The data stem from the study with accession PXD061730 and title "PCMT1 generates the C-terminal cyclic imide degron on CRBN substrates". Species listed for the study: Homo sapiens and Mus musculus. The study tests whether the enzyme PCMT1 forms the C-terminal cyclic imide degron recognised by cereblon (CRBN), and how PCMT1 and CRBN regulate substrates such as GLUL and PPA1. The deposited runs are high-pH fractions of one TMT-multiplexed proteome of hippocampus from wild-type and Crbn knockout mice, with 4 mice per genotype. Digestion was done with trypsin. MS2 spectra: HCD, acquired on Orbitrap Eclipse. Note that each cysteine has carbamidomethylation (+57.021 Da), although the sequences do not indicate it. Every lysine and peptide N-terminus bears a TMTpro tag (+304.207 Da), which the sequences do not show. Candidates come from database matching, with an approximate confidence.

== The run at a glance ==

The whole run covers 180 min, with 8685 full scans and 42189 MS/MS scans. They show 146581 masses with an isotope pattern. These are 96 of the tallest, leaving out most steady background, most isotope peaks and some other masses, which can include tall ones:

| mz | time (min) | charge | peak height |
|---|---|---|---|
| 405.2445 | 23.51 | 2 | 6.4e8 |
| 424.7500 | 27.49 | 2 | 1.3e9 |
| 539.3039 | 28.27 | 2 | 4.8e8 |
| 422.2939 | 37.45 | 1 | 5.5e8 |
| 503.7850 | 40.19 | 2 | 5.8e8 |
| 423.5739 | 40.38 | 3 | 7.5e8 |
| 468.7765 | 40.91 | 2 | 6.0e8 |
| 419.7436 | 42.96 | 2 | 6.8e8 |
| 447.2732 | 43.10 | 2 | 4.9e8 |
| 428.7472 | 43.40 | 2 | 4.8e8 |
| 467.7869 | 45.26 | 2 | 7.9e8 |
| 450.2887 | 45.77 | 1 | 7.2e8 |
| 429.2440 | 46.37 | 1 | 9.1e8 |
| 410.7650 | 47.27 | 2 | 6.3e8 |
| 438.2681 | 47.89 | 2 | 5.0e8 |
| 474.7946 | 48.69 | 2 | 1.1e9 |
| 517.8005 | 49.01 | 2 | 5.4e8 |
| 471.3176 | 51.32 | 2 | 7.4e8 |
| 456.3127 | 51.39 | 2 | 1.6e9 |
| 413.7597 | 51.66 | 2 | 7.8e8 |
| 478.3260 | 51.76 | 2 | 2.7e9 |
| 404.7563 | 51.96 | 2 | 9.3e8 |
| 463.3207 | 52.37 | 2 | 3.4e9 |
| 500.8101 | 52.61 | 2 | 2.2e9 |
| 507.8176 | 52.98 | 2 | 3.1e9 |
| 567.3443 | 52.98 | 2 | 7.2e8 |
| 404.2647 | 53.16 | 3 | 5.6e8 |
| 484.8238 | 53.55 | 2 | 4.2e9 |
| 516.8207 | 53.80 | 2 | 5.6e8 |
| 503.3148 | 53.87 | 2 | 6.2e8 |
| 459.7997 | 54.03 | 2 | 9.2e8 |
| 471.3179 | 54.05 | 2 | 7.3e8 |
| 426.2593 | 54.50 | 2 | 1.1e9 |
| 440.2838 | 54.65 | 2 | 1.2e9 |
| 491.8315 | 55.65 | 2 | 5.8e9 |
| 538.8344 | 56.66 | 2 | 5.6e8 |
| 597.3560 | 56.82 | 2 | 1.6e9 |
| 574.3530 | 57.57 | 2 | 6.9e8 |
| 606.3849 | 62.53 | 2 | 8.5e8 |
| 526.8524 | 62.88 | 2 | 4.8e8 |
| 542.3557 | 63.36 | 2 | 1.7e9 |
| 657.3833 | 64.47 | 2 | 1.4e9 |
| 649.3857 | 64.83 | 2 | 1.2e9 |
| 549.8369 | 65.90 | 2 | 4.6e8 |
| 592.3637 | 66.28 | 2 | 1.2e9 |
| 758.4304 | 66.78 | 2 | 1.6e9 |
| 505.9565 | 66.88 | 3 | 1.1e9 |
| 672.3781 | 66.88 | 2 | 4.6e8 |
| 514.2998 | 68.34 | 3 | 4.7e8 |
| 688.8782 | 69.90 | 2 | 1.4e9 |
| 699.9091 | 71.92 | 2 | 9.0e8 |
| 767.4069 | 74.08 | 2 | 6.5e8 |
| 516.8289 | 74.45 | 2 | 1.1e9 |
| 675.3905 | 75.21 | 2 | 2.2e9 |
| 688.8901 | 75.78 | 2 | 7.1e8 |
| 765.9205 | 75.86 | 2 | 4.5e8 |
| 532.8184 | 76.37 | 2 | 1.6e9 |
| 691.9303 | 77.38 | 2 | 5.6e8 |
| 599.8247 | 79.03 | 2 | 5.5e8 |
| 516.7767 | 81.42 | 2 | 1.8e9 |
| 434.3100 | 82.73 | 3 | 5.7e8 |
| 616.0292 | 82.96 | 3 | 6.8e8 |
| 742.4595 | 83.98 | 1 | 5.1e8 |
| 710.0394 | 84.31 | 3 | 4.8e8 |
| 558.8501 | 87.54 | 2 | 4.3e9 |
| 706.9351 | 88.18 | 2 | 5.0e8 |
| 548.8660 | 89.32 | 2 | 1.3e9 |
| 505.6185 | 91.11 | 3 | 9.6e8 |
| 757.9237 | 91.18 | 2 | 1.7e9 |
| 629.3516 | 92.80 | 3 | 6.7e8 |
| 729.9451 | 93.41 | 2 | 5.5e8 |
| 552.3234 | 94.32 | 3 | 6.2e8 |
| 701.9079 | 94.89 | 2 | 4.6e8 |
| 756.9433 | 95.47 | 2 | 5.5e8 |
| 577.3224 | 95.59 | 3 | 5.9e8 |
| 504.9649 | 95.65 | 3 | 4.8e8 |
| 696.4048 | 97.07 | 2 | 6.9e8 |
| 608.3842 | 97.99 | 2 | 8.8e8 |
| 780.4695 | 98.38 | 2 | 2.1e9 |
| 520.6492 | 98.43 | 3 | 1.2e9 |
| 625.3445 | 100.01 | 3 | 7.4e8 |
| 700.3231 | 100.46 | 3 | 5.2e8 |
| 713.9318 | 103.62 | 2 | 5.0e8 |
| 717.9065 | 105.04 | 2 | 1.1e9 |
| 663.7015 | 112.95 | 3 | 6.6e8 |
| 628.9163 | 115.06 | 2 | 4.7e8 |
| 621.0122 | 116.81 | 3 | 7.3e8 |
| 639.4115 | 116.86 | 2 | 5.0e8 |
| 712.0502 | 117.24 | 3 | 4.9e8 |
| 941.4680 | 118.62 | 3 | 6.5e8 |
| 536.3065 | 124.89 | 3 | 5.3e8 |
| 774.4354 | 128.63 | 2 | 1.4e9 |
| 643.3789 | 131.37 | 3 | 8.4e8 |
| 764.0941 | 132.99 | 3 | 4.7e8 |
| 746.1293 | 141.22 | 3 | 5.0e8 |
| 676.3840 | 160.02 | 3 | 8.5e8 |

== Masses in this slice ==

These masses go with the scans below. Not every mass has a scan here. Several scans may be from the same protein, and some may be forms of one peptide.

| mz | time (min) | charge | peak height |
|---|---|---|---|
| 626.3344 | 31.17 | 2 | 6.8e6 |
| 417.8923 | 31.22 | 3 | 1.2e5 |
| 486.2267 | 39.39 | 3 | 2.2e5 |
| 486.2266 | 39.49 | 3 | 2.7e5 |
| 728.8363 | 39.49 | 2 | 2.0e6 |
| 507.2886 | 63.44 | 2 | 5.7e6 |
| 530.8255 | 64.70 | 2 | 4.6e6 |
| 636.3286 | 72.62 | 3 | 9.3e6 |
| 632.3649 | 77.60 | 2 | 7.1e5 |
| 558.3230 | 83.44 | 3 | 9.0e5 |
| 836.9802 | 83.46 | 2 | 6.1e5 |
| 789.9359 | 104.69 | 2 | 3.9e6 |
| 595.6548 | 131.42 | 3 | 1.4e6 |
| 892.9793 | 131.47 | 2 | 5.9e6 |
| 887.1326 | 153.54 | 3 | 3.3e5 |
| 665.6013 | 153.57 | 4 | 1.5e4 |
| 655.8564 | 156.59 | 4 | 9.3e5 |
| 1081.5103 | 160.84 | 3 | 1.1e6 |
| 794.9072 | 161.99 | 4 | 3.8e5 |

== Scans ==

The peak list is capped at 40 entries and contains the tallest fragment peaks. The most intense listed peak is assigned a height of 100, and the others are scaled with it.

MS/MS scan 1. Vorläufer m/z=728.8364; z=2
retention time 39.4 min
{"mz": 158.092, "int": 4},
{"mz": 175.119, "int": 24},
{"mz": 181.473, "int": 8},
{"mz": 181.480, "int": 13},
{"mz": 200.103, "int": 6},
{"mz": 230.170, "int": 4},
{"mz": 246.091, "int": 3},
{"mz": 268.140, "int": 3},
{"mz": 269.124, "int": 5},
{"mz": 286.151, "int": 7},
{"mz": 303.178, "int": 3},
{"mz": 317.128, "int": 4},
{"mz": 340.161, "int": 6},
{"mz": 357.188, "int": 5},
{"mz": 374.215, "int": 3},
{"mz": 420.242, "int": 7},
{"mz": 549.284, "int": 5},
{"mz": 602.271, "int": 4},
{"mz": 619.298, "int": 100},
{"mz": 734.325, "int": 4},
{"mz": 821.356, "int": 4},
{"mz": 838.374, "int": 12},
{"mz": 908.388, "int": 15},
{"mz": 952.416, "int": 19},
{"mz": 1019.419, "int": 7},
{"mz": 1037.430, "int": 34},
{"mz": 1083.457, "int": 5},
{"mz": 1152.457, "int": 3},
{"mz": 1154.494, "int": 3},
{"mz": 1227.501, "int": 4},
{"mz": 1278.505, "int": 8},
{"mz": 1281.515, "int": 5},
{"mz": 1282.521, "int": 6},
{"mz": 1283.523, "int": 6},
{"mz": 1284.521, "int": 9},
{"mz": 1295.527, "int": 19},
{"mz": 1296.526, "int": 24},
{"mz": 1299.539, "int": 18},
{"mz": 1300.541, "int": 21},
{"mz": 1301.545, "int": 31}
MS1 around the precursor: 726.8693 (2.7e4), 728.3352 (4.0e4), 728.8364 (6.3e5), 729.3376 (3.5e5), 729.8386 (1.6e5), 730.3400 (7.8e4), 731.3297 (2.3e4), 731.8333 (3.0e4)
Peak annotations:
175.119 → y1 +R
303.178 → y2 +Q
374.215 → y3 +A
619.298 → y6 +GGM
734.325 → y7 +D
821.356 → y8 +S
908.388 → y9 +S
1037.430 → y10 +E
420.242 → b1 +D
549.284 → b2 +E
838.374 → b5 +SSD
952.416 → b7 +GG
1083.457 → b8 +M
1154.494 → b9 +A
158.092 → y1-NH3
286.151 → y2-NH3
357.188 → y3-NH3
602.271 → y6-NH3
1019.419 → y10-H2O
200.103 → AQ internal
246.091 → GGM internal
317.128 → GGMA internal
Leading candidate: DESSDGGMAQR (0.99)

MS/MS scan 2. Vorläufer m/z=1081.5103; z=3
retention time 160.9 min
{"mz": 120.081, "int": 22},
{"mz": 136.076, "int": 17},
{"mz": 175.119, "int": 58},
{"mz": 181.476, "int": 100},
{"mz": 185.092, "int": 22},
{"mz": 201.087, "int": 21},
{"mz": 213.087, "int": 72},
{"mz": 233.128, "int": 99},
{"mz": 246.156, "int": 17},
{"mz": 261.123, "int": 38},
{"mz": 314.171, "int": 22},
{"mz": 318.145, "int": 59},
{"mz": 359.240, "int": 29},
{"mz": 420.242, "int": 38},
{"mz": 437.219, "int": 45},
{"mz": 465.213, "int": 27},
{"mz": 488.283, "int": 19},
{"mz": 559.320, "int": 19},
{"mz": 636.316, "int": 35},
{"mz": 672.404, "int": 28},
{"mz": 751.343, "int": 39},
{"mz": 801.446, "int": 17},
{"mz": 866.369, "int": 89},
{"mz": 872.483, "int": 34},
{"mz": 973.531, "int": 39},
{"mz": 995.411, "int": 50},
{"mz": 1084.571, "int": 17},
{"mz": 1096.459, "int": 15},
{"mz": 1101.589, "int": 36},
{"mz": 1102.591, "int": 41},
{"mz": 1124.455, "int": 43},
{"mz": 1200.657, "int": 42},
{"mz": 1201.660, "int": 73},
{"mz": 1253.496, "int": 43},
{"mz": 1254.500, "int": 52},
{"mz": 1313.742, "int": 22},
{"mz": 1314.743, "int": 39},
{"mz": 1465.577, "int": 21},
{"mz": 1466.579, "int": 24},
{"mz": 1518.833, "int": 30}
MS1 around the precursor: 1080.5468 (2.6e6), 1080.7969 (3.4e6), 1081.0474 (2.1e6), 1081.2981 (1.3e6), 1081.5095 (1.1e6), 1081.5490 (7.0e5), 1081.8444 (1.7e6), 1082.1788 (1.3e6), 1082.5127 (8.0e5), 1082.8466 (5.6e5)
Peak annotations:
175.119 → y1 +R
246.156 → y2 +A
359.240 → y3 +I
488.283 → y4 +E
559.320 → y5 +A
672.404 → y6 +I
801.446 → y7 +E
872.483 → y8 +A
973.531 → y9 +T
1101.589 → y10 +Q
1200.657 → y11 +V
1313.742 → y12 +I
420.242 → b1 +D
636.316 → b3 +TD
751.343 → b4 +D
866.369 → b5 +D
995.411 → b6 +E
1124.455 → b7 +E
1253.496 → b8 +E
1465.577 → b10 +PD
1084.571 → y10-NH3
1096.459 → a7
185.092 → PD-CO internal
201.087 → AE internal
213.087 → PD internal
233.128 → PY-CO internal
261.123 → PY internal
314.171 → AEI internal
318.145 → PYG internal
465.213 → PYGF internal
120.081 → Imm-F
136.076 → Imm-Y
1102.591 → y10 isotope
1254.500 → b8 isotope
1466.579 → b10 isotope
Leading candidate: DTDDDEEEPDPYGFIVQTAEIAEIAR (0.99)

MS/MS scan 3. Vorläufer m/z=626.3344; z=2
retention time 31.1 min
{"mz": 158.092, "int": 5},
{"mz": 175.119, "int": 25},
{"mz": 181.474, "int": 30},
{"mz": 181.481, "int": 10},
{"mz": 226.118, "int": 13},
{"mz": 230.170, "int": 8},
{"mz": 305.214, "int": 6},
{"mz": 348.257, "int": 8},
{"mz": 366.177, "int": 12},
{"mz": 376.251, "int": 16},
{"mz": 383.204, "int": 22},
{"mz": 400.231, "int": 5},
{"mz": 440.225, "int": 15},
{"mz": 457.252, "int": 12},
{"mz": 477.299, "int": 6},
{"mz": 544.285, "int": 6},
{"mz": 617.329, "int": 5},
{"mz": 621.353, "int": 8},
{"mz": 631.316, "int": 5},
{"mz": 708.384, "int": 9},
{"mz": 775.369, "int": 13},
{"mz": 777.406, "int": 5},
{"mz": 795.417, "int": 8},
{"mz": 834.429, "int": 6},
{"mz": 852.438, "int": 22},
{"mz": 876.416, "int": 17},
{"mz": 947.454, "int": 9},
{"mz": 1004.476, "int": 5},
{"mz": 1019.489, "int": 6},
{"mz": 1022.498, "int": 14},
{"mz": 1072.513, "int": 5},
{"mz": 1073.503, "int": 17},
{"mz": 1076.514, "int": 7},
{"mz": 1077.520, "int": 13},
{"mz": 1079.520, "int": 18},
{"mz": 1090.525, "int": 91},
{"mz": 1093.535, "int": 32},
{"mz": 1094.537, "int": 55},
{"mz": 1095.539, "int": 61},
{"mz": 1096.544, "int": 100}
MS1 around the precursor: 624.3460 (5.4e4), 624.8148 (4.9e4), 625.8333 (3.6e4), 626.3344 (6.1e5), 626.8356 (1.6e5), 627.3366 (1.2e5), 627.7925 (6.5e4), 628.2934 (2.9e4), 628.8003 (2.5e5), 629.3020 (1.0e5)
Peak annotations:
175.119 → y1 +R
400.231 → y3 +PQ
457.252 → y4 +G
544.285 → y5 +S
631.316 → y6 +S
775.369 → y8 +GS
876.416 → y9 +T
376.251 → b1 +A
477.299 → b2 +T
621.353 → b4 +GS
708.384 → b5 +S
795.417 → b6 +S
852.438 → b7 +G
158.092 → y1-NH3
383.204 → y3-NH3
440.225 → y4-NH3
777.406 → b6-H2O
834.429 → b7-H2O
348.257 → a1
617.329 → precursor-H2O^2+
305.214 → tag ion
Leading candidate: ATGSSSGPQR (0.99)

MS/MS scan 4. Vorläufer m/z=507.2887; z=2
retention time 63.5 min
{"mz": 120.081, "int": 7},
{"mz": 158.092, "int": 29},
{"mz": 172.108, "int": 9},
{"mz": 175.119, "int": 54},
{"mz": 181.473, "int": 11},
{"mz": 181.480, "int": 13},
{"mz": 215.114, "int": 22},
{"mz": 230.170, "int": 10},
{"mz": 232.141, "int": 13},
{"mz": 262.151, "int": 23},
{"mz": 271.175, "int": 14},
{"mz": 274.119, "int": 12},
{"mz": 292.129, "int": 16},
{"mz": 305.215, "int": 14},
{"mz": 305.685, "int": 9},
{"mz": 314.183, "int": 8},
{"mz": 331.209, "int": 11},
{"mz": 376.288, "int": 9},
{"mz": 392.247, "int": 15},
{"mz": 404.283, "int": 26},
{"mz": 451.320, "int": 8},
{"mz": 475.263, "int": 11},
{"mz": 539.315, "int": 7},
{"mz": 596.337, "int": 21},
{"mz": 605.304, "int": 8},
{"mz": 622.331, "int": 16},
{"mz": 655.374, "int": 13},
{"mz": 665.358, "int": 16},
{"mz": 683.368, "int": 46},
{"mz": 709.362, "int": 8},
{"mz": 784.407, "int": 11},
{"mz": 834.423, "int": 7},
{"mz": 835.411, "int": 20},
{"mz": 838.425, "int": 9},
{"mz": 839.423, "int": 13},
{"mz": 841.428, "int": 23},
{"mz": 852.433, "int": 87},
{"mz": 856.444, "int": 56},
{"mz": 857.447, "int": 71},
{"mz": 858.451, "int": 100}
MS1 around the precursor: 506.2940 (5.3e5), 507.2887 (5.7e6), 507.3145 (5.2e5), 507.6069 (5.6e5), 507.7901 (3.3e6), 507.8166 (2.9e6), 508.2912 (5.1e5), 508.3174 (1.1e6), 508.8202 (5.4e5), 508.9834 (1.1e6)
Peak annotations:
175.119 → y1 +R
232.141 → y2 +G
331.209 → y3 +V
475.263 → y5 +GS
622.331 → y6 +F
392.247 → b1 +S
539.315 → b2 +F
596.337 → b3 +G
683.368 → b4 +S
158.092 → y1-NH3
215.114 → y2-NH3
314.183 → y3-NH3
605.304 → y6-NH3
665.358 → b4-H2O
655.374 → a4
274.119 → FGS-H2O internal
292.129 → FGS internal
120.081 → Imm-F
305.215 → tag ion
Leading candidate: SFGSVGR (0.99)

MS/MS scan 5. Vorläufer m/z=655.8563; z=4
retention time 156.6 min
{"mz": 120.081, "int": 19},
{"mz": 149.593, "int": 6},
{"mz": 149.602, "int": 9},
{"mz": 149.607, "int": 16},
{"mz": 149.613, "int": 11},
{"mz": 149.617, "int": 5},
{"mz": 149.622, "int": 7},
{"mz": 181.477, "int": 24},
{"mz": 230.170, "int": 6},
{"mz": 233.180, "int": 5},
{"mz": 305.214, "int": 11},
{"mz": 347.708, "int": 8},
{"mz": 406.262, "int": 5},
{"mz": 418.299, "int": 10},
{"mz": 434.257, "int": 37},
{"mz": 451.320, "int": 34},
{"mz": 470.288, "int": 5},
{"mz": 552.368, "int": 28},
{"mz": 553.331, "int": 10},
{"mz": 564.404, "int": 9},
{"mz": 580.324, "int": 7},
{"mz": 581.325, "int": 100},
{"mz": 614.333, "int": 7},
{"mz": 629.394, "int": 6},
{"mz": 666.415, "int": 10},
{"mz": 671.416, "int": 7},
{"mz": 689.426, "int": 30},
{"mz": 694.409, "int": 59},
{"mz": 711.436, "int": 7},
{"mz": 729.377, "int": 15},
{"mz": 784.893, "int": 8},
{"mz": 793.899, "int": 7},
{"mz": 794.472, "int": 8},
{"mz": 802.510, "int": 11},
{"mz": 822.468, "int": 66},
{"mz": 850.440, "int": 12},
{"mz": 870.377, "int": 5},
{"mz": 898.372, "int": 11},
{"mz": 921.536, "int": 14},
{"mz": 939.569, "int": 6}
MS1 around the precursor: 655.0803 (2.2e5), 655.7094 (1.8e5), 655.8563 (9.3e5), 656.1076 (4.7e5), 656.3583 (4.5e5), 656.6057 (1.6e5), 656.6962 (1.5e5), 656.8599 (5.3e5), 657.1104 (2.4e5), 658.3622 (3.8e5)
Peak annotations:
451.320 → y1 +K
552.368 → y2 +T
689.426 → y3 +H
802.510 → y4 +L
939.569 → y5 +H
470.288 → y5^2+
614.333 → y7^2+ +CQ
729.377 → y9^2+ +TE
793.899 → y10^2+ +E
850.440 → y11^2+ +L
434.257 → b1 +E
581.325 → b2 +F
694.409 → b3 +L
822.468 → b4 +Q
921.536 → b5 +V
671.416 → y3-H2O
784.893 → y10-H2O^2+
406.262 → a1
553.331 → a2
666.415 → a3
794.472 → a4
120.081 → Imm-F
305.214 → tag ion
Leading candidate: EFLQVLETECQHLHTK (0.99)

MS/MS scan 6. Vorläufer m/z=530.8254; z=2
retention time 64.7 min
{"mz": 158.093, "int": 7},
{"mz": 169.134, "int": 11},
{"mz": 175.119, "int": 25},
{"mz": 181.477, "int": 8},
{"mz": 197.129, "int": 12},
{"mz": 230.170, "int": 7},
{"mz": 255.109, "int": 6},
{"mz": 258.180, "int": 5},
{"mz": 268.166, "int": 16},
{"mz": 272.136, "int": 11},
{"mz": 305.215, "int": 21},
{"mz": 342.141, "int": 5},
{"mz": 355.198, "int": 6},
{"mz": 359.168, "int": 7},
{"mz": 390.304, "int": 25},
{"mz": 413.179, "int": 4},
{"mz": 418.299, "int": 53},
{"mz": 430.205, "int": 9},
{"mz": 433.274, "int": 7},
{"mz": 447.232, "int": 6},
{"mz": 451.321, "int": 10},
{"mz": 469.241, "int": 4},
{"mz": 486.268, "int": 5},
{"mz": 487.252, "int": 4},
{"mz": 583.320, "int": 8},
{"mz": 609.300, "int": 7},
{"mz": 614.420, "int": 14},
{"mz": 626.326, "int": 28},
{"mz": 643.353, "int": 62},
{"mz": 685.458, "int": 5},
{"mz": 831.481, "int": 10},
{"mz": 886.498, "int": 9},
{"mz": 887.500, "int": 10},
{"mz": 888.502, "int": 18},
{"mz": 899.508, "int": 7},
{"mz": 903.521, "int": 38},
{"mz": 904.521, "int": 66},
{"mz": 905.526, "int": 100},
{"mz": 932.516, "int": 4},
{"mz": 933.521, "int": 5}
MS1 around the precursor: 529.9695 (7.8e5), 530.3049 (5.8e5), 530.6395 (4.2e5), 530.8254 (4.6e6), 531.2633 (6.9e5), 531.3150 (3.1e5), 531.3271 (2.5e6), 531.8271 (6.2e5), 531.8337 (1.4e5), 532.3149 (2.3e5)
Peak annotations:
175.119 → y1 +R
447.232 → y4 +ASN
643.353 → y6 +PV
418.299 → b1 +I
614.420 → b3 +PV
685.458 → b4 +A
158.093 → y1-NH3
272.136 → y2-NH3
359.168 → y3-NH3
430.205 → y4-NH3
626.326 → y6-NH3
390.304 → a1
268.166 → PVA internal
355.198 → PVAS internal
469.241 → PVASN internal
305.215 → tag ion
Leading candidate: IPVASNR (0.99)

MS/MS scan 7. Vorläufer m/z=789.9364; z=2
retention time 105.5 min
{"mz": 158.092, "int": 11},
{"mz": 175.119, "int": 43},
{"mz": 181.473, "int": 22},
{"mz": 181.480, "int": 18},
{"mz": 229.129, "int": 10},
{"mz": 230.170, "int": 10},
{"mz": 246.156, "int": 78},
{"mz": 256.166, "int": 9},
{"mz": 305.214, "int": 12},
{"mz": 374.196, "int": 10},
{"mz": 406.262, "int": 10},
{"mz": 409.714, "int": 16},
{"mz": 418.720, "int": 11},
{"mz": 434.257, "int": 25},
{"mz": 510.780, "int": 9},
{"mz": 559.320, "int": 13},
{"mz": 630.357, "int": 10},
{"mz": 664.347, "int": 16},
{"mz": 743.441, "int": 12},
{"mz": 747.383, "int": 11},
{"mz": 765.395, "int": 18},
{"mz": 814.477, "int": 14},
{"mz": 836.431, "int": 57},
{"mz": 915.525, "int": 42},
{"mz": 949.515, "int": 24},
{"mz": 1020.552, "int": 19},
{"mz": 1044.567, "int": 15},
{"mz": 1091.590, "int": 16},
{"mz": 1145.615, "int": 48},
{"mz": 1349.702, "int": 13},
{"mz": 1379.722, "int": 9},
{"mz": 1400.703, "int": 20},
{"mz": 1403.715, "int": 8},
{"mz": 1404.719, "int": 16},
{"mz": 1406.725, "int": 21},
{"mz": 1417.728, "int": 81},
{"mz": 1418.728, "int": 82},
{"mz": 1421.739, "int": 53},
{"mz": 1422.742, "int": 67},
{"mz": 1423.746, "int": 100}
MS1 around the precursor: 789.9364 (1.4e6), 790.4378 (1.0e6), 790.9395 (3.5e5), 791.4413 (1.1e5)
Peak annotations:
175.119 → y1 +R
246.156 → y2 +A
559.320 → y5 +ALE
630.357 → y6 +A
743.441 → y7 +L
814.477 → y8 +A
915.525 → y9 +T
1044.567 → y10 +E
1145.615 → y11 +T
434.257 → b1 +E
664.347 → b3 +TE
765.395 → b4 +T
836.431 → b5 +A
949.515 → b6 +L
1020.552 → b7 +A
1091.590 → b8 +A
158.092 → y1-NH3
229.129 → y2-NH3
747.383 → b4-H2O
406.262 → a1
256.166 → ALA internal
305.214 → tag ion
Leading candidate: ETETALAALEAR (0.99)

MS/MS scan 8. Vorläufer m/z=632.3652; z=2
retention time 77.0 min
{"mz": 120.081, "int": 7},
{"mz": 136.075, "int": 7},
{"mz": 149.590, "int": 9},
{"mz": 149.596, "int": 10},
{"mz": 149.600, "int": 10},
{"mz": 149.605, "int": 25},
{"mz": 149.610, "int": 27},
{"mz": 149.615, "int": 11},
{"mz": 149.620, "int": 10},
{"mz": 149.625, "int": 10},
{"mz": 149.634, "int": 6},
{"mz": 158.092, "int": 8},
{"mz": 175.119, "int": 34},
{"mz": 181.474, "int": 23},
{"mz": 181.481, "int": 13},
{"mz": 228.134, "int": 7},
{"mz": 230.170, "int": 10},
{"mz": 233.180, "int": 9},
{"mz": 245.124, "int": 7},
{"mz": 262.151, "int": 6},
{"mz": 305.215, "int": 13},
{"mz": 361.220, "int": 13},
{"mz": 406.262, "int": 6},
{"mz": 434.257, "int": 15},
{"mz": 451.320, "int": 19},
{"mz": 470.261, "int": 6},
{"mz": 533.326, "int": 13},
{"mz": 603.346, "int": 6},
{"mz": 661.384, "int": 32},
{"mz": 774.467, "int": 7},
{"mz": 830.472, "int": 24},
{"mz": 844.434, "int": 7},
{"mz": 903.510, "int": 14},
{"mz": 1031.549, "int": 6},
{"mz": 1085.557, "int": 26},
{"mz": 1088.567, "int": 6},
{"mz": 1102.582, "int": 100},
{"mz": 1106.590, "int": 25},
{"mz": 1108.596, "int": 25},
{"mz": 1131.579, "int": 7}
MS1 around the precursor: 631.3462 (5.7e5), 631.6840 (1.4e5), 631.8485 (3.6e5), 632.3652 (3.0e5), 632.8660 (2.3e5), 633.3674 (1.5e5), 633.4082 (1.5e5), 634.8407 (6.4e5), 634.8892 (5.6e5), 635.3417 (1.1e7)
Peak annotations:
175.119 → y1 +R
262.151 → y2 +S
361.220 → y3 +V
603.346 → y5 +IE
830.472 → y7 +VQ
434.257 → b1 +E
533.326 → b2 +V
661.384 → b3 +Q
774.467 → b4 +I
903.510 → b5 +E
158.092 → y1-NH3
245.124 → y2-NH3
406.262 → a1
470.261 → VQIE internal
305.215 → tag ion
Leading candidate: EVQIEVSR (0.99)

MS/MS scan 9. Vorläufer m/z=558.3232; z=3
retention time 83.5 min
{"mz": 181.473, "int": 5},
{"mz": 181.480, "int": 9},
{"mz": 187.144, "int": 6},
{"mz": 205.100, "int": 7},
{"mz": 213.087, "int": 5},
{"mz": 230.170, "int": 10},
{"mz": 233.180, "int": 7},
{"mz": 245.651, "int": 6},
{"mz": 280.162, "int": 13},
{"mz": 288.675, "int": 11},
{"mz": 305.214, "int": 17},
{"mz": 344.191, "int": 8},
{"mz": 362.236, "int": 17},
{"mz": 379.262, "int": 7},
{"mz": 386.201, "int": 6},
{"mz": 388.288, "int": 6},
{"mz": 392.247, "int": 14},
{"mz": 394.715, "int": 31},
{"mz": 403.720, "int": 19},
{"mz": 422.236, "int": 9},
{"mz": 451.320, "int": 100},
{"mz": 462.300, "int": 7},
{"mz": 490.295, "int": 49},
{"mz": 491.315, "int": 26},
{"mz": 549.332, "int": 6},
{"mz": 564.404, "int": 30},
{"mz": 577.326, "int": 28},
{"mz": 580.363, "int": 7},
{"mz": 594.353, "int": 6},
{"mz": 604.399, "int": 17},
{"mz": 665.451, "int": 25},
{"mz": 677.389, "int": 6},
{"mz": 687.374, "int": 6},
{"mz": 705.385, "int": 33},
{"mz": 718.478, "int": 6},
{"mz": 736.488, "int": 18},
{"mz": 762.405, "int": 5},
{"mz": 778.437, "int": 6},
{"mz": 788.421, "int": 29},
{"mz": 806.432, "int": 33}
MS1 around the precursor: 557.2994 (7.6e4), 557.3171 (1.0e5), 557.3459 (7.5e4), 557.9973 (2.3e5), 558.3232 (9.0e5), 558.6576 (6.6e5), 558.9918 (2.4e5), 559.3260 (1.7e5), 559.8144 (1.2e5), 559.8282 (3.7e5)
Peak annotations:
451.320 → y1 +K
564.404 → y2 +L
665.451 → y3 +T
736.488 → y4 +A
362.236 → b1 +G
490.295 → b2 +Q
577.326 → b3 +S
705.385 → b4 +Q
806.432 → b5 +T
718.478 → y4-H2O
687.374 → b4-H2O
788.421 → b5-H2O
462.300 → a2
549.332 → a3
677.389 → a4
778.437 → a5
305.214 → tag ion
Leading candidate: GQSQTMATLK (0.99)

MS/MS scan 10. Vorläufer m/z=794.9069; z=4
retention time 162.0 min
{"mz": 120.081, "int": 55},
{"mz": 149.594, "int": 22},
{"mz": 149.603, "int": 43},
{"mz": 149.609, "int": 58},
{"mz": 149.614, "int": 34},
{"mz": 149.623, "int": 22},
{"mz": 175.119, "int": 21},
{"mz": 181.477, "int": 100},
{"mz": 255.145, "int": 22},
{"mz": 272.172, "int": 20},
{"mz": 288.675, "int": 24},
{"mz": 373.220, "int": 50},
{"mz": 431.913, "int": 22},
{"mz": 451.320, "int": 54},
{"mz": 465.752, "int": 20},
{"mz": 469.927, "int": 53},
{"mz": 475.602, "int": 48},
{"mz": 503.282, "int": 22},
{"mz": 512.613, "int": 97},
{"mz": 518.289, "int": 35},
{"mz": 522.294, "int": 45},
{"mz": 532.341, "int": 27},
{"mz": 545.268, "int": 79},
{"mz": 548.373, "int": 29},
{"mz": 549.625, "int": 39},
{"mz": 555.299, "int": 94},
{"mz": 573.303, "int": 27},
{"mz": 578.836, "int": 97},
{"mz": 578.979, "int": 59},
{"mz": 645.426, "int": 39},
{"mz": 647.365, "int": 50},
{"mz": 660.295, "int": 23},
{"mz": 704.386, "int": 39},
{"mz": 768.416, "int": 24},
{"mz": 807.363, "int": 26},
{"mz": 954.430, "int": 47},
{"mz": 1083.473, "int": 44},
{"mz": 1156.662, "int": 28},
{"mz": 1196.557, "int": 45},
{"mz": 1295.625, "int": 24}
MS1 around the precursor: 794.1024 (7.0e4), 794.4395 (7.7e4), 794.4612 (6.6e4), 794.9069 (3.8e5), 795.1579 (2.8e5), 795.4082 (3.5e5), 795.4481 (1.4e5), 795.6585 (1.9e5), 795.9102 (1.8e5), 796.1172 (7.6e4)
Peak annotations:
175.119 → y1 +R
272.172 → y2 +P
373.220 → y3 +T
545.268 → y5 +GD
660.295 → y6 +D
807.363 → y7 +F
954.430 → y8 +F
1083.473 → y9 +E
1196.557 → y10 +I
1295.625 → y11 +V
288.675 → b2^2+ +RD
465.752 → b5^2+ +PQE
522.294 → b6^2+ +L
1156.662 → b7 +L
578.836 → b7^2+
647.365 → b8^2+ +H
431.913 → b8^3+
704.386 → b9^2+ +N
469.927 → b9^3+
768.416 → b10^2+ +Q
512.613 → b10^3+
555.299 → b11^3+ +Q
578.979 → b12^3+ +A
255.145 → y2-NH3
120.081 → Imm-F
Leading candidate: RDPQELLHNQQAFVIEFFDGDTPR (0.99)

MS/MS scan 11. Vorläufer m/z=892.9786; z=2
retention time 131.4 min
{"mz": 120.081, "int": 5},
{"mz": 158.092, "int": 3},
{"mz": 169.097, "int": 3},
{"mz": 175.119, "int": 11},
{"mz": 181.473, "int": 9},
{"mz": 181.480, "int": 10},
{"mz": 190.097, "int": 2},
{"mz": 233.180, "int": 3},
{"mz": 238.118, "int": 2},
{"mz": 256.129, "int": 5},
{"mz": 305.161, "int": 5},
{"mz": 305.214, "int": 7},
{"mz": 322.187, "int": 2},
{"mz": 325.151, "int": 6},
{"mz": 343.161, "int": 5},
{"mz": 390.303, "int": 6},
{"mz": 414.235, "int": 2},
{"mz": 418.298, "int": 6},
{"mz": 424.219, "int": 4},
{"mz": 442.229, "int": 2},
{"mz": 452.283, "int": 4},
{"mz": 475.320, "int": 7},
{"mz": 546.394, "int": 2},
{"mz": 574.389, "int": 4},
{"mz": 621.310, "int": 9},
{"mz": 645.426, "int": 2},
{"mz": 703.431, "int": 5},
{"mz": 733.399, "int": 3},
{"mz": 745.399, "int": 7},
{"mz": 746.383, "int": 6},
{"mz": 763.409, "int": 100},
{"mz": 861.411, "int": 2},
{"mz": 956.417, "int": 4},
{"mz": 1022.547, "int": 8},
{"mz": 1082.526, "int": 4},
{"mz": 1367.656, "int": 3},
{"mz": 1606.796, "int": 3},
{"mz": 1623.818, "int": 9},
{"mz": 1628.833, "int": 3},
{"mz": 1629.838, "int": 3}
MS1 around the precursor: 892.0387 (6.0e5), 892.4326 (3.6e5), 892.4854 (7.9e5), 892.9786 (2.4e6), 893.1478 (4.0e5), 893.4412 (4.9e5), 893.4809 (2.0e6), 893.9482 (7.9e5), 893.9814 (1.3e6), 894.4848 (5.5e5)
Peak annotations:
175.119 → y1 +R
322.187 → y2 +F
763.409 → y7
1082.526 → y10 +FGD
1367.656 → y13 +GVE
418.298 → b1 +L
475.320 → b2 +G
574.389 → b3 +V
703.431 → b4 +E
1022.547 → b7 +FGD
158.092 → y1-NH3
305.161 → y2-NH3
745.399 → y7-H2O
746.383 → y7-NH3
861.411 → y8-NH3
390.303 → a1
546.394 → a3
169.097 → PA internal
238.118 → PAS-H2O internal
256.129 → PAS internal
343.161 → PASS internal
442.229 → PASSV internal
120.081 → Imm-F
305.214 → tag ion
Leading candidate: LGVEFGDPASSVFR (0.99)

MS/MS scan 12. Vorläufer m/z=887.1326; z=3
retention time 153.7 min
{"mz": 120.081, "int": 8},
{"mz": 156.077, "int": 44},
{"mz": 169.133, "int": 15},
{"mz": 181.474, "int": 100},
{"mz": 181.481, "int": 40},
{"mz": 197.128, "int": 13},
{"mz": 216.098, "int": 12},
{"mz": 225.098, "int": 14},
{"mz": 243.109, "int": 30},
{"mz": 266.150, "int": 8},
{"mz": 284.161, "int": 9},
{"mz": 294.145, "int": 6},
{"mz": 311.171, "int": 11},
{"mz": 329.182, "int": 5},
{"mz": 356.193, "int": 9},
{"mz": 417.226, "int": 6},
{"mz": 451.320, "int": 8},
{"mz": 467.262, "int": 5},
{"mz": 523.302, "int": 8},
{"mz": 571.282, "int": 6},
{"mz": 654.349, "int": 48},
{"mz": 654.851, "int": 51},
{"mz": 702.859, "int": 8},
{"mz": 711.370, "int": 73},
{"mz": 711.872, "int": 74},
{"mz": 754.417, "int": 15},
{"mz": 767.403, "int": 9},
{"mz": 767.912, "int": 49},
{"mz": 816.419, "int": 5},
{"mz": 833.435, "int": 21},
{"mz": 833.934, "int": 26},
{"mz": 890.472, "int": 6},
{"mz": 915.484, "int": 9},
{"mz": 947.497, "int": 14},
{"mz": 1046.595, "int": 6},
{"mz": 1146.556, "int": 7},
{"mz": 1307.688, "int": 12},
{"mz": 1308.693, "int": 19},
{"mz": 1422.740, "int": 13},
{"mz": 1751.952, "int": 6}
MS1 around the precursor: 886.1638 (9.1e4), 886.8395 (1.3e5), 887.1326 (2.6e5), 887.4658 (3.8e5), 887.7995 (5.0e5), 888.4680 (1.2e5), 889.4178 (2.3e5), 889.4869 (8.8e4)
Peak annotations:
156.077 → y1 +H
243.109 → y2 +S
356.193 → y3 +L
571.282 → y5 +SQ
767.403 → y7 +PV
833.435 → b4
417.226 → b4^2+
523.302 → b6^2+ +VI
1307.688 → b8 +FD
654.349 → b8^2+
711.370 → b9^2+ +N
767.912 → b10^2+ +L
225.098 → y2-H2O
816.419 → b4-NH3
915.484 → b5-NH3
702.859 → b9-NH3^2+
169.133 → PV-CO internal
197.128 → PV internal
216.098 → SQ internal
266.150 → PVS-H2O internal
284.161 → PVS internal
311.171 → NPV internal
329.182 → SQL internal
120.081 → Imm-F
654.851 → b8^2+ isotope
711.872 → b9^2+ isotope
1308.693 → b8 isotope
Leading candidate: NREEVIFDNLMLNPVSQLSH (0.99)

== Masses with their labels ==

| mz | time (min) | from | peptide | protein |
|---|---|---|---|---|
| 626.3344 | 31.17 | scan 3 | ATGSSSGPQR | Cep170b |
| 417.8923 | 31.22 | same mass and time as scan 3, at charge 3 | ATGSSSGPQR | Cep170b |
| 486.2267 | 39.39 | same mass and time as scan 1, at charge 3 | DESSDGGMAQR | Cep170b |
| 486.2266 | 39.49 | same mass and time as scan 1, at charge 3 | DESSDGGMAQR | Cep170b |
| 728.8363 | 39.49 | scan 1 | DESSDGGMAQR | Cep170b |
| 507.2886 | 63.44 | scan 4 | SFGSVGR | Cep170b |
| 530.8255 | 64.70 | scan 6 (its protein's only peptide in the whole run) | IPVASNR | Tmem132b (rests on one peptide) |
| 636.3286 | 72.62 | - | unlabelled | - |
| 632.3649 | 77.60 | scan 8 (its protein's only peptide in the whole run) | EVQIEVSR | Unc5b (rests on one peptide) |
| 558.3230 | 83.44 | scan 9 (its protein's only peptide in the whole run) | GQSQTMATLK | Cnpy4 (rests on one peptide) |
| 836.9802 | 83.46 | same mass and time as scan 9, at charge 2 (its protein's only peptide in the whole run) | GQSQTMATLK | Cnpy4 (rests on one peptide) |
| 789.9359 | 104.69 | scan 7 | ETETALAALEAR | Cep170b |
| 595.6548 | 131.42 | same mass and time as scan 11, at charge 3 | LGVEFGDPASSVFR | Pde12 |
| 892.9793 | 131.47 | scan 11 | LGVEFGDPASSVFR | Pde12 |
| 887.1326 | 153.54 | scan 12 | NREEVIFDNLMLNPVSQLSH | Cep170b |
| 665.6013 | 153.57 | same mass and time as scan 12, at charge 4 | NREEVIFDNLMLNPVSQLSH | Cep170b |
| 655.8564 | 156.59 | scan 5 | EFLQVLETECQHLHTK | Prpf40b (or a close relative) |
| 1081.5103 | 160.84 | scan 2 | DTDDDEEEPDPYGFIVQTAEIAEIAR | Cep170b |
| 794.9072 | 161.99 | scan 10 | RDPQELLHNQQAFVIEFFDGDTPR | Cep170b |

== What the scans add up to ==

- Scans 1, 2, 3, 4, 7, 10 and 12: 7 peptides of Centrosomal protein of 170 kDa protein B (Cep170b, Q80U49). These scans cover residues 392-415, 452-461, 487-493, 615-625, 910-921, 1288-1313 and 1411-1430 of its 1574 residues.